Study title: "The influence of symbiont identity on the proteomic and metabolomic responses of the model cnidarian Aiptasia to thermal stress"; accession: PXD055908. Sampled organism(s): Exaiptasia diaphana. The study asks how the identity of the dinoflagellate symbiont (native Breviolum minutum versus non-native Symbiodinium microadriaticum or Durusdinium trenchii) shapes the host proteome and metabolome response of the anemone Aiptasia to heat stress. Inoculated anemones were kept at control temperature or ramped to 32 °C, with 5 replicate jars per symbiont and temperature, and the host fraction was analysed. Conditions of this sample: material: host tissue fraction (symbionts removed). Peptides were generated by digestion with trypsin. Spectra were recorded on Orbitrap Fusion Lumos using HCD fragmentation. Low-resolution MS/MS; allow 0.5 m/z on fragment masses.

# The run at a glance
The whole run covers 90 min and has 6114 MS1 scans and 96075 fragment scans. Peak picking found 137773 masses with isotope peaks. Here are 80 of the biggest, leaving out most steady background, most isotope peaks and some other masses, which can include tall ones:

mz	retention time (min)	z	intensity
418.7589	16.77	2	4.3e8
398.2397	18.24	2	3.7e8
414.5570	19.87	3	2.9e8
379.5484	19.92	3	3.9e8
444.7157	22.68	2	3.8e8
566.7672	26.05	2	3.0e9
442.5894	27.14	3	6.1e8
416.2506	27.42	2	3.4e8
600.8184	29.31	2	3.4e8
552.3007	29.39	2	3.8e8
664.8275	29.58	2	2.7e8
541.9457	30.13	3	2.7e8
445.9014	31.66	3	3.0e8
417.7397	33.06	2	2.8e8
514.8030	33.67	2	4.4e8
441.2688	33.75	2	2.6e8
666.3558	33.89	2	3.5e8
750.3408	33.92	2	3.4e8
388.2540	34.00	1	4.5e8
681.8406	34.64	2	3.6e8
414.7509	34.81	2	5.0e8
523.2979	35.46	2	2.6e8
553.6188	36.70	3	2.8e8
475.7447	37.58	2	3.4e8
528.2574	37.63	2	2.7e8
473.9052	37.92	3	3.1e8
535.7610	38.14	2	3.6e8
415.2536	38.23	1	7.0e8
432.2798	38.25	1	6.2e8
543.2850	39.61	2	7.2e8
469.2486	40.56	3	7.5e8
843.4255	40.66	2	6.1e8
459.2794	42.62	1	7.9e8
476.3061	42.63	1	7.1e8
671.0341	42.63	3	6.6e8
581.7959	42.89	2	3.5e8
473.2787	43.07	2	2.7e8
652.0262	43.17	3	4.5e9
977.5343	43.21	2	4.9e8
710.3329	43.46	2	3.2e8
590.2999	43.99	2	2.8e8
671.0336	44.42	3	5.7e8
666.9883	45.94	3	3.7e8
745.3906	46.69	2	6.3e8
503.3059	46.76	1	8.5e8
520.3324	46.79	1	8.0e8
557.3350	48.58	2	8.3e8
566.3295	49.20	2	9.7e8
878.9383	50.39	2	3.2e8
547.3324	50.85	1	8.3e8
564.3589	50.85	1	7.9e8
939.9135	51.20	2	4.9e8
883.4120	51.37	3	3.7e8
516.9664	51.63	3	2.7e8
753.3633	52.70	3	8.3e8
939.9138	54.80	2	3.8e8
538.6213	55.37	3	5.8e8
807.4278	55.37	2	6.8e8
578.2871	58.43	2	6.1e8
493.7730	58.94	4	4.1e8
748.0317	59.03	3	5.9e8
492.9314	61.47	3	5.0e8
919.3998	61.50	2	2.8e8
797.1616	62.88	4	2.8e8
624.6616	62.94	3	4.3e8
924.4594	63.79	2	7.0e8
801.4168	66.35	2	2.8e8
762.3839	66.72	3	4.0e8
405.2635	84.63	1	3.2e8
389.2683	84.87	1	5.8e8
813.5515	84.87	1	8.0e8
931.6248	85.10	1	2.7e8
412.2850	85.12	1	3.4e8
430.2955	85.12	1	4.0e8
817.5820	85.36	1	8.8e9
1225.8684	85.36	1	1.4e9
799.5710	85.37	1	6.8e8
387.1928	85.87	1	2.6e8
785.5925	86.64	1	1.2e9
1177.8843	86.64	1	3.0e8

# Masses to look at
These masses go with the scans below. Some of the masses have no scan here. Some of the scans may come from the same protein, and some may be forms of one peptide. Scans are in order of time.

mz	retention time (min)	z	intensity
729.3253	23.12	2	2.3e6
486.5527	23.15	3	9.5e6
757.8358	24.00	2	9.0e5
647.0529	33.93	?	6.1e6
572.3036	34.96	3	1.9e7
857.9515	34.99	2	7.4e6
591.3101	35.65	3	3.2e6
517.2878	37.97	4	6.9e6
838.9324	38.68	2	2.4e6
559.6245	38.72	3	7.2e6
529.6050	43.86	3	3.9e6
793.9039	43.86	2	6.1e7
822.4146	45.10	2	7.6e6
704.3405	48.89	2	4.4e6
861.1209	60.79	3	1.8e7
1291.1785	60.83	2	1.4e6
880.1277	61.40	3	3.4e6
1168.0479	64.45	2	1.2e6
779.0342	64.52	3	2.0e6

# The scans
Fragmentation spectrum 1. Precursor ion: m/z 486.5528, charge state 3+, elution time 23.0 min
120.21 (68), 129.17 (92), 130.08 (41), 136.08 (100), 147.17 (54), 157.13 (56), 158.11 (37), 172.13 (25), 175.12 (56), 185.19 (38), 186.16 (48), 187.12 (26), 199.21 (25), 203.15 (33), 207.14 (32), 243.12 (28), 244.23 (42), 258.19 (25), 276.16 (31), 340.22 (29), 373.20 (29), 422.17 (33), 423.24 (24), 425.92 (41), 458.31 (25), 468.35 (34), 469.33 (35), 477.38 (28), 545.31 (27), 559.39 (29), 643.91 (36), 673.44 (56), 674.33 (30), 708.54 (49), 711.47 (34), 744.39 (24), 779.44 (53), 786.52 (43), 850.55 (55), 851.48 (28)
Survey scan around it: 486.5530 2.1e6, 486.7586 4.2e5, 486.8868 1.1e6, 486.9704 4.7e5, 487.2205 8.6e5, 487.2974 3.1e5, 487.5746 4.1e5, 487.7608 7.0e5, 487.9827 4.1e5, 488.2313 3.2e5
What it could be: {"SDGNAYAGYHGAFK": "90%"}
Ion assignments:
147.17	y1
422.17	y4
559.39	y5
779.44	y7
850.55	y8
425.92	y8²⁺
203.15	b2
340.22	b7²⁺
129.17	y1-H2O
243.12	b3-NH3
175.12	a2
120.21	imm. F
136.08	imm. Y
851.48	y8+i

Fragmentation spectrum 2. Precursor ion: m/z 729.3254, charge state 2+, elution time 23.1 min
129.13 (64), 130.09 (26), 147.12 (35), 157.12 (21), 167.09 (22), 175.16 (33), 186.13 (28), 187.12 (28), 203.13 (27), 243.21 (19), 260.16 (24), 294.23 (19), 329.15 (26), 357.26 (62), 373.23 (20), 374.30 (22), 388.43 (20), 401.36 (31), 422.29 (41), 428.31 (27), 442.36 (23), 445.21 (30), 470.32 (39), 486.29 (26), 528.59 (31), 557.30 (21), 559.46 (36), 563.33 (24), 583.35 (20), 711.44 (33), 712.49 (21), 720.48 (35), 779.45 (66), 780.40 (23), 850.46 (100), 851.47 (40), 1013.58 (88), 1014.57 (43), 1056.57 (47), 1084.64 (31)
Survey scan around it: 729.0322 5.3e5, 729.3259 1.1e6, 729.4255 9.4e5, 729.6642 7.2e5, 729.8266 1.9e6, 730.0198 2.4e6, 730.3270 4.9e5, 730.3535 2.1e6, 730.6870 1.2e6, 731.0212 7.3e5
Same neutral mass as scan 1, at another charge and at about the same time. The peaks in common include that scan's b2, y1, y4, y5, y7 and y8.
What it could be: {"SDGNAYAGYHGAFK": "99%"}
Ion assignments:
147.12	y1
294.23	y2
422.29	y4
559.46	y5
779.45	y7
850.46	y8
1013.58	y9
1084.64	y10
203.13	b2
260.16	b3
374.30	b4
445.21	b5
129.13	y1-H2O
186.13	b2-NH3
357.26	b4-NH3
428.31	b5-NH3
175.16	a2
720.48	precursor-H2O²⁺
780.40	y7+i
851.47	y8+i
1014.57	y9+i

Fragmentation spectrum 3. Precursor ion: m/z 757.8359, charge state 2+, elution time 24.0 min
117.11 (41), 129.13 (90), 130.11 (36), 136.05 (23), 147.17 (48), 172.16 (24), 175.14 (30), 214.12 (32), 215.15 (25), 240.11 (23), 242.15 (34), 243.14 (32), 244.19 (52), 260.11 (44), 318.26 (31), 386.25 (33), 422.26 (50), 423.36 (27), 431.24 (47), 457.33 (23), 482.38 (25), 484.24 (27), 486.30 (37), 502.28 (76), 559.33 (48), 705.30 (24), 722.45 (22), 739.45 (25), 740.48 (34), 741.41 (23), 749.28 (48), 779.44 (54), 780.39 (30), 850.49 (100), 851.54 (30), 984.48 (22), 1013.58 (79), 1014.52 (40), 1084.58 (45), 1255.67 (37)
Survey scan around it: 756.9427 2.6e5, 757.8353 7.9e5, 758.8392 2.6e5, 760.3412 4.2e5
Compared with scan 1, the neutral mass is about 57.02 Da heavier. Shared peaks include scan 1's y1, y4, y5, y7 and y8. Shifted by that mass: scan 1's b2 to 260.11.
What it could be: {"[Carbamidomethyl]-SDGNAYAGYHGAFK": "65%", "SD[Carbamidomethyl]GNAYAGYHGAFK": "5%"}
Ion assignments, assuming the first:
147.17	y1
422.26	y4
559.33	y5
722.45	y6
779.44	y7
850.49	y8
1013.58	y9
1084.58	y10
1255.67	y12
260.11	b2
431.24	b4
502.28	b5
129.13	y1-H2O
705.30	y6-NH3
242.15	b2-H2O
484.24	b5-H2O
117.11	a1
136.05	imm. Y
780.39	y7+i
851.54	y8+i
1014.52	y9+i

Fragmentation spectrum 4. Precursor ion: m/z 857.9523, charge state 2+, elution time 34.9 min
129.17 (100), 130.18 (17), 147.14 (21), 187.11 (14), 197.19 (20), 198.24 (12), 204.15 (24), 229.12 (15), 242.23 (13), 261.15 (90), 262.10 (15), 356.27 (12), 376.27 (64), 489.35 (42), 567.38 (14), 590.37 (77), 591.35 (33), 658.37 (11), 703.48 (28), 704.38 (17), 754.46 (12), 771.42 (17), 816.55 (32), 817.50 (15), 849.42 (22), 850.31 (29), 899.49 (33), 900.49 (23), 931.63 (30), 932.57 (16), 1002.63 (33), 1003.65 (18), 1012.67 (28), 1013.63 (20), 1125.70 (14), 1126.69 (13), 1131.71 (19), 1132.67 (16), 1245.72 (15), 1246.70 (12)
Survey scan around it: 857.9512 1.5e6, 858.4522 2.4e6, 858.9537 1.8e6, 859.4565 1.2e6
What it could be: {"KINNNEADLITLDGGK": "99%"}
Ion assignments:
147.14	y1
204.15	y2
261.15	y3
376.27	y4
489.35	y5
590.37	y6
703.48	y7
816.55	y8
931.63	y9
1002.63	y10
1131.71	y11
1245.72	y12
242.23	b2
356.27	b3
899.49	b8
1012.67	b9
1125.70	b10
129.17	y1-H2O
187.11	y2-NH3
567.38	b5-NH3
591.35	y6+i
817.50	y8+i
900.49	b8+i
932.57	y9+i
1003.65	y10+i
1013.63	b9+i
1132.67	y11+i
1246.70	y12+i

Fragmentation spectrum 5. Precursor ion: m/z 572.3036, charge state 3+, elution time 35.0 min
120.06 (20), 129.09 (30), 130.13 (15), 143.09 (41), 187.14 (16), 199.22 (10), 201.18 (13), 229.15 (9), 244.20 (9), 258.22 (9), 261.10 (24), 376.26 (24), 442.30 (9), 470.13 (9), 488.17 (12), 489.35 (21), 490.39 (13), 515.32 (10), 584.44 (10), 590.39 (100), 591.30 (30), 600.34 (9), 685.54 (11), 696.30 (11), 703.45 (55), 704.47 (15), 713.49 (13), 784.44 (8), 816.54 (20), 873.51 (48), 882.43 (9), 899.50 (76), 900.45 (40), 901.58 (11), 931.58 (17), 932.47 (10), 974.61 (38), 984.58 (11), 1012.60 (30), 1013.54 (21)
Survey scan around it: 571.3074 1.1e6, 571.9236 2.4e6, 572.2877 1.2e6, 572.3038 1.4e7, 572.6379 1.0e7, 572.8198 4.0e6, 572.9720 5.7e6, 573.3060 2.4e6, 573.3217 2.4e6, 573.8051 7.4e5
The same neutral mass as scan 4, at another charge and at about the same time. The peaks in common include scan 4's b9, y3, y4, y5, y6, y7, y8 and y9.
What it could be: {"KINNNEADLITLDGGK": "99%"}
Ion assignments:
261.10	y3
376.26	y4
489.35	y5
590.39	y6
703.45	y7
816.54	y8
931.58	y9
584.44	b5
713.49	b6
784.44	b7
899.50	b8
1012.60	b9
129.09	y1-H2O
187.14	y2-NH3
244.20	y3-NH3
882.43	b8-NH3
984.58	y10-H2O or a9
591.30	y6+i
704.47	y7+i
900.45	b8+i
932.47	y9+i
1013.54	b9+i

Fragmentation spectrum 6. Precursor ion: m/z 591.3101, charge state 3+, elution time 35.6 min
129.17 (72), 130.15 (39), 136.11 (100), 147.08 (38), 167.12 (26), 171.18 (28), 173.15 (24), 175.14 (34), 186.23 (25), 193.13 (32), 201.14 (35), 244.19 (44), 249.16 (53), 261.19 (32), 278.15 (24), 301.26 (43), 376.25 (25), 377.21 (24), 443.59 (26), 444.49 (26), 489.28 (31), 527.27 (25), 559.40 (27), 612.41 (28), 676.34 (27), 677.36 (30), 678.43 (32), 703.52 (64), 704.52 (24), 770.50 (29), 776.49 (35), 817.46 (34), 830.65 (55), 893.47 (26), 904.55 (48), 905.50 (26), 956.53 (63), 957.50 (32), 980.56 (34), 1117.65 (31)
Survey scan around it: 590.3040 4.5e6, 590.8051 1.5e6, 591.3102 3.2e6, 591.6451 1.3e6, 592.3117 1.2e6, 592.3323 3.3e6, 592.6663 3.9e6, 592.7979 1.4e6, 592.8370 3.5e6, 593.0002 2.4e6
Against scan 4, this peptide measures about 57.02 Da heavier. Recurring here: scan 4's y1, y3, y4, y5 and y7. Moved by the same mass: scan 4's b8 to 956.53.
What it could be: {"[Carbamidomethyl]-KINNNEADLITLDGGK": "80%"}
Ion assignments:
147.08	y1
261.19	y3
376.25	y4
489.28	y5
703.52	y7
186.23	b1
527.27	b4
770.50	b6
956.53	b8
129.17	y1-H2O
704.52	y7+i
957.50	b8+i

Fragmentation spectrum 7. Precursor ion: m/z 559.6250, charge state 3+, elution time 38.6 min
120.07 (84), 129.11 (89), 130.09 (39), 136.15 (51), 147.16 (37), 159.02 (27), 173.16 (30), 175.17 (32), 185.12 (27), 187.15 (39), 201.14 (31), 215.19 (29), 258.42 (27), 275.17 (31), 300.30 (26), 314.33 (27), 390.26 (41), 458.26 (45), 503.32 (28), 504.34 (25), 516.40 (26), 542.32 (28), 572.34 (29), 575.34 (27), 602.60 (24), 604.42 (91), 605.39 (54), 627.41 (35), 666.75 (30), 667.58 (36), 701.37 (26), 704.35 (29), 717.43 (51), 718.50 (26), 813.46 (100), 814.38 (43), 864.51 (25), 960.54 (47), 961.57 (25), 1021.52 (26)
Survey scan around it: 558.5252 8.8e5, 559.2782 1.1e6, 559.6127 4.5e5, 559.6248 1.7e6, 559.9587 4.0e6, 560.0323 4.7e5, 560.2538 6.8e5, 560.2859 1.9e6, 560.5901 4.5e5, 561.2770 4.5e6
What it could be: {"IRDNQADFITLDAGK": "99%"}
Ion assignments:
147.16	y1
275.17	y3
390.26	y4
503.32	y5
604.42	y6
717.43	y7
864.51	y8
704.35	y13²⁺
627.41	b5
314.33	b5²⁺
813.46	b7
960.54	b8
129.11	y1-H2O
120.07	imm. F
718.50	y7+i
814.38	b7+i
961.57	b8+i

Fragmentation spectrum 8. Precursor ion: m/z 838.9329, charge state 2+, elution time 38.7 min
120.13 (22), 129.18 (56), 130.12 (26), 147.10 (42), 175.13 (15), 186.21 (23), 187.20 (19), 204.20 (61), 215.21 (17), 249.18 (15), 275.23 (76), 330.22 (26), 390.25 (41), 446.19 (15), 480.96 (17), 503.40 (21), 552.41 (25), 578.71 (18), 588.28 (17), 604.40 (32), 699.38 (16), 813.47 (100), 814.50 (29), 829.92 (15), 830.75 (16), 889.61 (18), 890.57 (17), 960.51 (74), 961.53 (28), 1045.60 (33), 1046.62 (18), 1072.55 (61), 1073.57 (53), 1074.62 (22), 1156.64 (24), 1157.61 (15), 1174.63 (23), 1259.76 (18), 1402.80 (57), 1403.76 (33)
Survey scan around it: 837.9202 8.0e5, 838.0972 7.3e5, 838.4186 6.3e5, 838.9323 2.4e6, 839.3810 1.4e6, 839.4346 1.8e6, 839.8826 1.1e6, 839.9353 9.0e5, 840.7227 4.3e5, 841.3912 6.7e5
The same neutral mass as scan 7, at another charge and at about the same time. Shared peaks include scan 7's b7, b8, y1, y3, y4, y5 and y6.
What it could be: {"IRDNQADFITLDAGK": "99%"}
Ion assignments:
147.10	y1
204.20	y2
275.23	y3
390.25	y4
503.40	y5
604.40	y6
813.47	b7
960.51	b8
480.96	b8²⁺
1174.63	b10
1402.80	b12
129.18	y1-H2O
186.21	y2-H2O
699.38	y7-H2O
1156.64	b10-H2O
1259.76	a11
829.92	precursor-H2O²⁺
830.75	precursor-NH3²⁺
120.13	imm. F
814.50	b7+i
1403.76	b12+i

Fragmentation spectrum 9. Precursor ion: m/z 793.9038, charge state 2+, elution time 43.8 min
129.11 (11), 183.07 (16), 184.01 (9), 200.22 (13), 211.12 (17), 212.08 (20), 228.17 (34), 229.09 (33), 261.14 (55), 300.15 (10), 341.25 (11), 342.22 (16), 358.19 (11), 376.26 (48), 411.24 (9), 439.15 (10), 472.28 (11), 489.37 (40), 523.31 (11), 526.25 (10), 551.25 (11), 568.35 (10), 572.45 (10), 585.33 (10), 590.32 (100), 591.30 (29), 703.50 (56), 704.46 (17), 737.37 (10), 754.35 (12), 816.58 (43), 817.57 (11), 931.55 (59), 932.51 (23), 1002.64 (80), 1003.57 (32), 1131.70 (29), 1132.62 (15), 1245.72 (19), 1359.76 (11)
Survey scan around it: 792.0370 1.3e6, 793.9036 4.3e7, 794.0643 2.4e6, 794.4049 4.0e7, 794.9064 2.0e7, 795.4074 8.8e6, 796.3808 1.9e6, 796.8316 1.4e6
Relative to scan 5, the neutral mass is about 128.10 Da lighter. The peaks in common include that scan's y3, y4, y5, y6, y7, y8 and y9. Shifted by that mass: that scan's b6 to 585.33 (b5 here).
What it could be: {"INNNEADLITLDGGK": "99%"}
Ion assignments:
261.14	y3
376.26	y4
489.37	y5
590.32	y6
703.50	y7
816.58	y8
931.55	y9
1002.64	y10
1131.70	y11
1245.72	y12
1359.76	y13
737.37	y14²⁺
228.17	b2
342.22	b3
585.33	b5
129.11	y1-H2O
358.19	y4-H2O
472.28	y5-NH3
572.45	y6-H2O
211.12	b2-NH3
439.15	b4-NH3
568.35	b5-NH3
754.35	b7-NH3
200.22	a2
591.30	y6+i
704.46	y7+i
817.57	y8+i
932.51	y9+i
1003.57	y10+i
1132.62	y11+i

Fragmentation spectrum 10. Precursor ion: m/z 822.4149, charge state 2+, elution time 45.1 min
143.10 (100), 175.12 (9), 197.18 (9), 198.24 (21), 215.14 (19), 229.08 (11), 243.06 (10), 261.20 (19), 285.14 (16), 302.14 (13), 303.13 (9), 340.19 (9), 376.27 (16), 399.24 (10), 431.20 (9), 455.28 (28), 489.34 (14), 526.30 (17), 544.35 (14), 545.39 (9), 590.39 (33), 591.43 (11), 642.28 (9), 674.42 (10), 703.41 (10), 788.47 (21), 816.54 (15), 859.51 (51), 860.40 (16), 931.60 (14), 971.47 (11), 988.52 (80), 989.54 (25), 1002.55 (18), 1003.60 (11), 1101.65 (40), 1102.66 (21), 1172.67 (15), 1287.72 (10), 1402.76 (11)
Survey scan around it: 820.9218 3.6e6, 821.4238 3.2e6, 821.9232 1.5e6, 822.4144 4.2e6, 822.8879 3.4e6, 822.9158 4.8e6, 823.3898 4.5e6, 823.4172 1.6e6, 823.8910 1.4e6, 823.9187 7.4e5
Compared with scan 9, this peptide measures about 57.02 Da heavier. The peaks in common include scan 9's y3, y4, y5, y6, y7, y8, y9 and y10. Shifted by that mass: scan 9's b2 to 285.14, b3 to 399.24, b5 to 642.28.
What it could be: {"[Carbamidomethyl]-INNNEADLITLDGGK": "75%"}
Ion assignments:
261.20	y3
376.27	y4
489.34	y5
590.39	y6
703.41	y7
816.54	y8
931.60	y9
1002.55	y10
285.14	b2
399.24	b3
642.28	b5
143.10	a1
591.43	y6+i
1003.60	y10+i

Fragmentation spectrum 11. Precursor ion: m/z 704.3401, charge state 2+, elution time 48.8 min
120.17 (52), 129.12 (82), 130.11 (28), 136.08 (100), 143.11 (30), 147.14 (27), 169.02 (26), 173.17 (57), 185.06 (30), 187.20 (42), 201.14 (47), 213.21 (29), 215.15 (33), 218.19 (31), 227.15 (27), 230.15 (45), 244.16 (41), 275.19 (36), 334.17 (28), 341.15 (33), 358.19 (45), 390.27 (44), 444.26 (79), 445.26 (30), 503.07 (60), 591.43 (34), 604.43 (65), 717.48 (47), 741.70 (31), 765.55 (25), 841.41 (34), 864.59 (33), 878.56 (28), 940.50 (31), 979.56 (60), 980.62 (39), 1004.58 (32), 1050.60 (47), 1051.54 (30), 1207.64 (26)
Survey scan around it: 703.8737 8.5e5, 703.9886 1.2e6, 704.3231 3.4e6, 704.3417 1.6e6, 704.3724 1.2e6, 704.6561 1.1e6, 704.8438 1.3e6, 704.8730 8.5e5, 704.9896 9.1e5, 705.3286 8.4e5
Against scan 8, the neutral mass is about 269.19 Da lighter. The peaks in common include that scan's y1, y3, y4 and y6.
What it could be: {"DNQADFITLDAGK": "99%"}
Ion assignments:
147.14	y1
275.19	y3
390.27	y4
604.43	y6
717.48	y7
864.59	y8
979.56	y9
1050.60	y10
230.15	b2
358.19	b3
129.12	y1-H2O
213.21	b2-NH3
341.15	b3-NH3
120.17	imm. F
980.62	y9+i
1051.54	y10+i

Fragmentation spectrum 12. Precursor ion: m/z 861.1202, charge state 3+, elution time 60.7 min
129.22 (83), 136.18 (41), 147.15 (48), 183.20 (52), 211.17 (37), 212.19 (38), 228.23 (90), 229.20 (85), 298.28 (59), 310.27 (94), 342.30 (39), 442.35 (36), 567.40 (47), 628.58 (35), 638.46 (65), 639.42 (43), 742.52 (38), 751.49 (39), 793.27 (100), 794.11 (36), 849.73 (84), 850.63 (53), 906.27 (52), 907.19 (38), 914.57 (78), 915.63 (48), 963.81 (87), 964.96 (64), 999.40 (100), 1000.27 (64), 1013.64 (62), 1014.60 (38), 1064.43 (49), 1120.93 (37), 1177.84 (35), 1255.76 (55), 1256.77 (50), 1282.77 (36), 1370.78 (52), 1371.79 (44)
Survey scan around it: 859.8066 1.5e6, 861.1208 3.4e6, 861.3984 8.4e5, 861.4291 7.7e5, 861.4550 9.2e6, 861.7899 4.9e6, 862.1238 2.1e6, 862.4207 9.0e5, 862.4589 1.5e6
Compared with scan 9, the neutral mass is about 994.55 Da heavier. Shared peaks include that scan's b2 and b3. Moved by the same mass: scan 9's y3 to 1255.76 (y12 here), y4 to 1370.78 (y13 here).
What it could be: {"INNNEADLITLDGGKVYIAGTVYK": "99%"}
Ion assignments:
147.15	y1
310.27	y2
567.40	y5
638.46	y6
751.49	y7
914.57	y8
1013.64	y9
1255.76	y12
628.58	y12²⁺
1370.78	y13
742.52	y14²⁺
793.27	y15²⁺
849.73	y16²⁺
906.27	y17²⁺
963.81	y18²⁺
999.40	y19²⁺
1120.93	y21²⁺
1177.84	y22²⁺
228.23	b2
342.30	b3
129.22	y1-H2O
211.17	b2-NH3
136.18	imm. Y
915.63	y8+i
1014.60	y9+i
1256.77	y12+i
1371.79	y13+i

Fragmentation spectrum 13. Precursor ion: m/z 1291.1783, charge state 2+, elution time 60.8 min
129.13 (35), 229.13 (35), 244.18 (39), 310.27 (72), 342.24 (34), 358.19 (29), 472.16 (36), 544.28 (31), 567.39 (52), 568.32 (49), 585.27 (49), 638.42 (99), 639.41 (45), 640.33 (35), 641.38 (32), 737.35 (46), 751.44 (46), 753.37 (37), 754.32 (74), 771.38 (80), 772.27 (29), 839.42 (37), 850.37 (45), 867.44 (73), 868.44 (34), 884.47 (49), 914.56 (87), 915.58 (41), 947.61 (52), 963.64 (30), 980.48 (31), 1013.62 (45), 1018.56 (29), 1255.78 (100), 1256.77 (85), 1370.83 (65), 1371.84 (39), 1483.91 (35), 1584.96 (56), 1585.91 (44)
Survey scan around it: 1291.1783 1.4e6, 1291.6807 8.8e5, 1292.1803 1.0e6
Same neutral mass as scan 12, at another charge and at about the same time. Recurring here: scan 12's y5, y6, y7, y8, y9, y12, y13 and y18²⁺.
What it could be: {"INNNEADLITLDGGKVYIAGTVYK": "99%"}
Ion assignments:
310.27	y2
567.39	y5
638.42	y6
751.44	y7
914.56	y8
1013.62	y9
1255.78	y12
1370.83	y13
1483.91	y14
1584.96	y15
963.64	y18²⁺
342.24	b3
585.27	b5
771.38	b7
884.47	b8
129.13	y1-H2O
753.37	b7-H2O
754.32	b7-NH3
867.44	b8-NH3
980.48	b9-NH3
639.41	y6+i
772.27	b7+i
868.44	b8-NH3+i
915.58	y8+i
1256.77	y12+i
1371.84	y13+i
1585.91	y15+i

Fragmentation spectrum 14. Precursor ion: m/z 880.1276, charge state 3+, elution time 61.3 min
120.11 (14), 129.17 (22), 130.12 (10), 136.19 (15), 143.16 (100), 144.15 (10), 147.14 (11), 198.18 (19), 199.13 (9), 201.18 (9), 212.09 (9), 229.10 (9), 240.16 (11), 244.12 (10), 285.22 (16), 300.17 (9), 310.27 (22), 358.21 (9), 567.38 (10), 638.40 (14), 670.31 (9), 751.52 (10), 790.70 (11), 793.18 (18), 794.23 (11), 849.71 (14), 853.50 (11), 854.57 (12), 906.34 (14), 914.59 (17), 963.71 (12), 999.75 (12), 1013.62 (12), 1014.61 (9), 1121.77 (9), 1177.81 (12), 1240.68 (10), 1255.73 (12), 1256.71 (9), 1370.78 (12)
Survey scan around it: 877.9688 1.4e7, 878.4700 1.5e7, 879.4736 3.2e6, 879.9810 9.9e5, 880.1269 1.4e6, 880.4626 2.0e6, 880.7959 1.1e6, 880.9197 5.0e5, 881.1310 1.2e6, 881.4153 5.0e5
Relative to scan 13, the neutral mass is about 57.02 Da heavier. The peaks in common include that scan's y5, y6, y7, y8, y9, y12, y13 and y18²⁺.
What it could be: {"[Carbamidomethyl]-INNNEADLITLDGGKVYIAGTVYK": "65%"}
Ion assignments:
147.14	y1
310.27	y2
567.38	y5
638.40	y6
751.52	y7
914.59	y8
1013.62	y9
1255.73	y12
1370.78	y13
793.18	y15²⁺
849.71	y16²⁺
906.34	y17²⁺
963.71	y18²⁺
1177.81	y22²⁺
285.22	b2
129.17	y1-H2O
143.16	a1
1240.68	a11
136.19	imm. Y
1014.61	y9+i
1256.71	y12+i

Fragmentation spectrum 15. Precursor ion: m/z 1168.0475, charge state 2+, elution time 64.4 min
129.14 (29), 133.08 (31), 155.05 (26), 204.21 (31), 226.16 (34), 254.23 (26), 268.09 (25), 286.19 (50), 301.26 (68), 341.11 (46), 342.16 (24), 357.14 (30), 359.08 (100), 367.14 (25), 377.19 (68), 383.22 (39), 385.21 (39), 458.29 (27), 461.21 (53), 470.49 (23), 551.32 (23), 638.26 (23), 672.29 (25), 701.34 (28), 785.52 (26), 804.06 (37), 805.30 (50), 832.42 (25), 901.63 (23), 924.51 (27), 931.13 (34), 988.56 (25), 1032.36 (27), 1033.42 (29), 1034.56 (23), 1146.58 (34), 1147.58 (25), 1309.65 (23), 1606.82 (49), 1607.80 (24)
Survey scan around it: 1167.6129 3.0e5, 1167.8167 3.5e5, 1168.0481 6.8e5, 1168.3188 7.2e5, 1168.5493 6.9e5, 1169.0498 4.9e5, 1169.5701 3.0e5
What it could be: {"ESC[Carbamidomethyl]VPGVPSLYNNLC[Carbamidomethyl]ALC[Carbamidomethyl]PGK": "90%"}
Ion assignments:
204.21	y2
301.26	y3
461.21	y4
805.30	y7
1032.36	y9
1146.58	y10
1309.65	y11
1606.82	y14
804.06	y14²⁺
377.19	b3
129.14	y1-H2O
359.08	b3-H2O
458.29	b4-H2O
701.34	a7
1147.58	y10+i
1607.80	y14+i

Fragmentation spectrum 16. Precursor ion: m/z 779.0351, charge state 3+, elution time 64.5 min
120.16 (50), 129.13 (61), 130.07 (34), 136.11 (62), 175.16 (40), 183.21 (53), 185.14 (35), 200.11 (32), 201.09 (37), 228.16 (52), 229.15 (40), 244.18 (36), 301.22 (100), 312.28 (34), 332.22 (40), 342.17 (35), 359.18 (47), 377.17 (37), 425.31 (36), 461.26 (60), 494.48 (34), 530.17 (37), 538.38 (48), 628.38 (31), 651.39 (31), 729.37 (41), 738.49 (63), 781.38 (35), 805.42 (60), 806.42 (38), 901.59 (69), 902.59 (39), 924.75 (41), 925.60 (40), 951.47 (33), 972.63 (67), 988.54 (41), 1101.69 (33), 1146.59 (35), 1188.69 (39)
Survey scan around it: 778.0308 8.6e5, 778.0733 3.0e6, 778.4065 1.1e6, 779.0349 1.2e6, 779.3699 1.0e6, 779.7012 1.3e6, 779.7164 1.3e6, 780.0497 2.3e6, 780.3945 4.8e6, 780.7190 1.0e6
Same neutral mass as scan 15, at another charge and at about the same time. The peaks in common include scan 15's b3, y3, y4, y7 and y10.
What it could be: {"ESC[Carbamidomethyl]VPGVPSLYNNLC[Carbamidomethyl]ALC[Carbamidomethyl]PGK": "90%"}
Ion assignments:
301.22	y3
461.26	y4
805.42	y7
1146.59	y10
377.17	b3
729.37	b7
129.13	y1-H2O
359.18	b3-H2O
136.11	imm. Y
806.42	y7+i

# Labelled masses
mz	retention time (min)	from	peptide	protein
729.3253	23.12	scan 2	SDGNAYAGYHGAFK	Transferrin-like domain-containing protein (A0A913YRB0)
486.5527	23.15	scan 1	SDGNAYAGYHGAFK	Transferrin-like domain-containing protein (A0A913YRB0)
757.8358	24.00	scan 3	[Carbamidomethyl]-SDGNAYAGYHGAFK (uncertain)	Transferrin-like domain-containing protein (A0A913YRB0), if the peptide is right
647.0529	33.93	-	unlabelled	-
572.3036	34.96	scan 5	KINNNEADLITLDGGK	a variant or close relative of Transferrin-like domain-containing protein (A0A913YRB0)
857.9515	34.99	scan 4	KINNNEADLITLDGGK	a variant or close relative of Transferrin-like domain-containing protein (A0A913YRB0)
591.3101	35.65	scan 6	[Carbamidomethyl]-KINNNEADLITLDGGK (uncertain)	a variant or close relative of Transferrin-like domain-containing protein (A0A913YRB0), if the peptide is right
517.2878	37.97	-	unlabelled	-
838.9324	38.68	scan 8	IRDNQADFITLDAGK	Transferrin-like domain-containing protein (A0A913YRB0)
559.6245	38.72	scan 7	IRDNQADFITLDAGK	Transferrin-like domain-containing protein (A0A913YRB0)
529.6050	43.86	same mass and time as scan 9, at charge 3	INNNEADLITLDGGK	a variant or close relative of Transferrin-like domain-containing protein (A0A913YRB0)
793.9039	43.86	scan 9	INNNEADLITLDGGK	a variant or close relative of Transferrin-like domain-containing protein (A0A913YRB0)
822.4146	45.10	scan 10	[Carbamidomethyl]-INNNEADLITLDGGK (uncertain)	a variant or close relative of Transferrin-like domain-containing protein (A0A913YRB0), if the peptide is right
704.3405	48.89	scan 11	DNQADFITLDAGK	Transferrin-like domain-containing protein (A0A913YRB0)
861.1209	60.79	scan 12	INNNEADLITLDGGKVYIAGTVYK	a variant or close relative of Transferrin-like domain-containing protein (A0A913YRB0)
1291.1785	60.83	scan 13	INNNEADLITLDGGKVYIAGTVYK	a variant or close relative of Transferrin-like domain-containing protein (A0A913YRB0)
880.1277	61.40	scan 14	[Carbamidomethyl]-INNNEADLITLDGGKVYIAGTVYK (uncertain)	a variant or close relative of Transferrin-like domain-containing protein (A0A913YRB0), if the peptide is right
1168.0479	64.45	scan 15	ESC[Carbamidomethyl]VPGVPSLYNNLC[Carbamidomethyl]ALC[Carbamidomethyl]PGK	Transferrin-like domain-containing protein (A0A913YRB0)
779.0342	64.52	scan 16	ESC[Carbamidomethyl]VPGVPSLYNNLC[Carbamidomethyl]ALC[Carbamidomethyl]PGK	Transferrin-like domain-containing protein (A0A913YRB0)

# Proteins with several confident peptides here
- Scans 1, 2, 4, 5, 7, 8, 9, 11, 12, 13, 15 and 16: 7 peptides of Transferrin-like domain-containing protein (A0A913YRB0) or of its close relatives. Scans 3, 6, 10 and 14 may belong here too.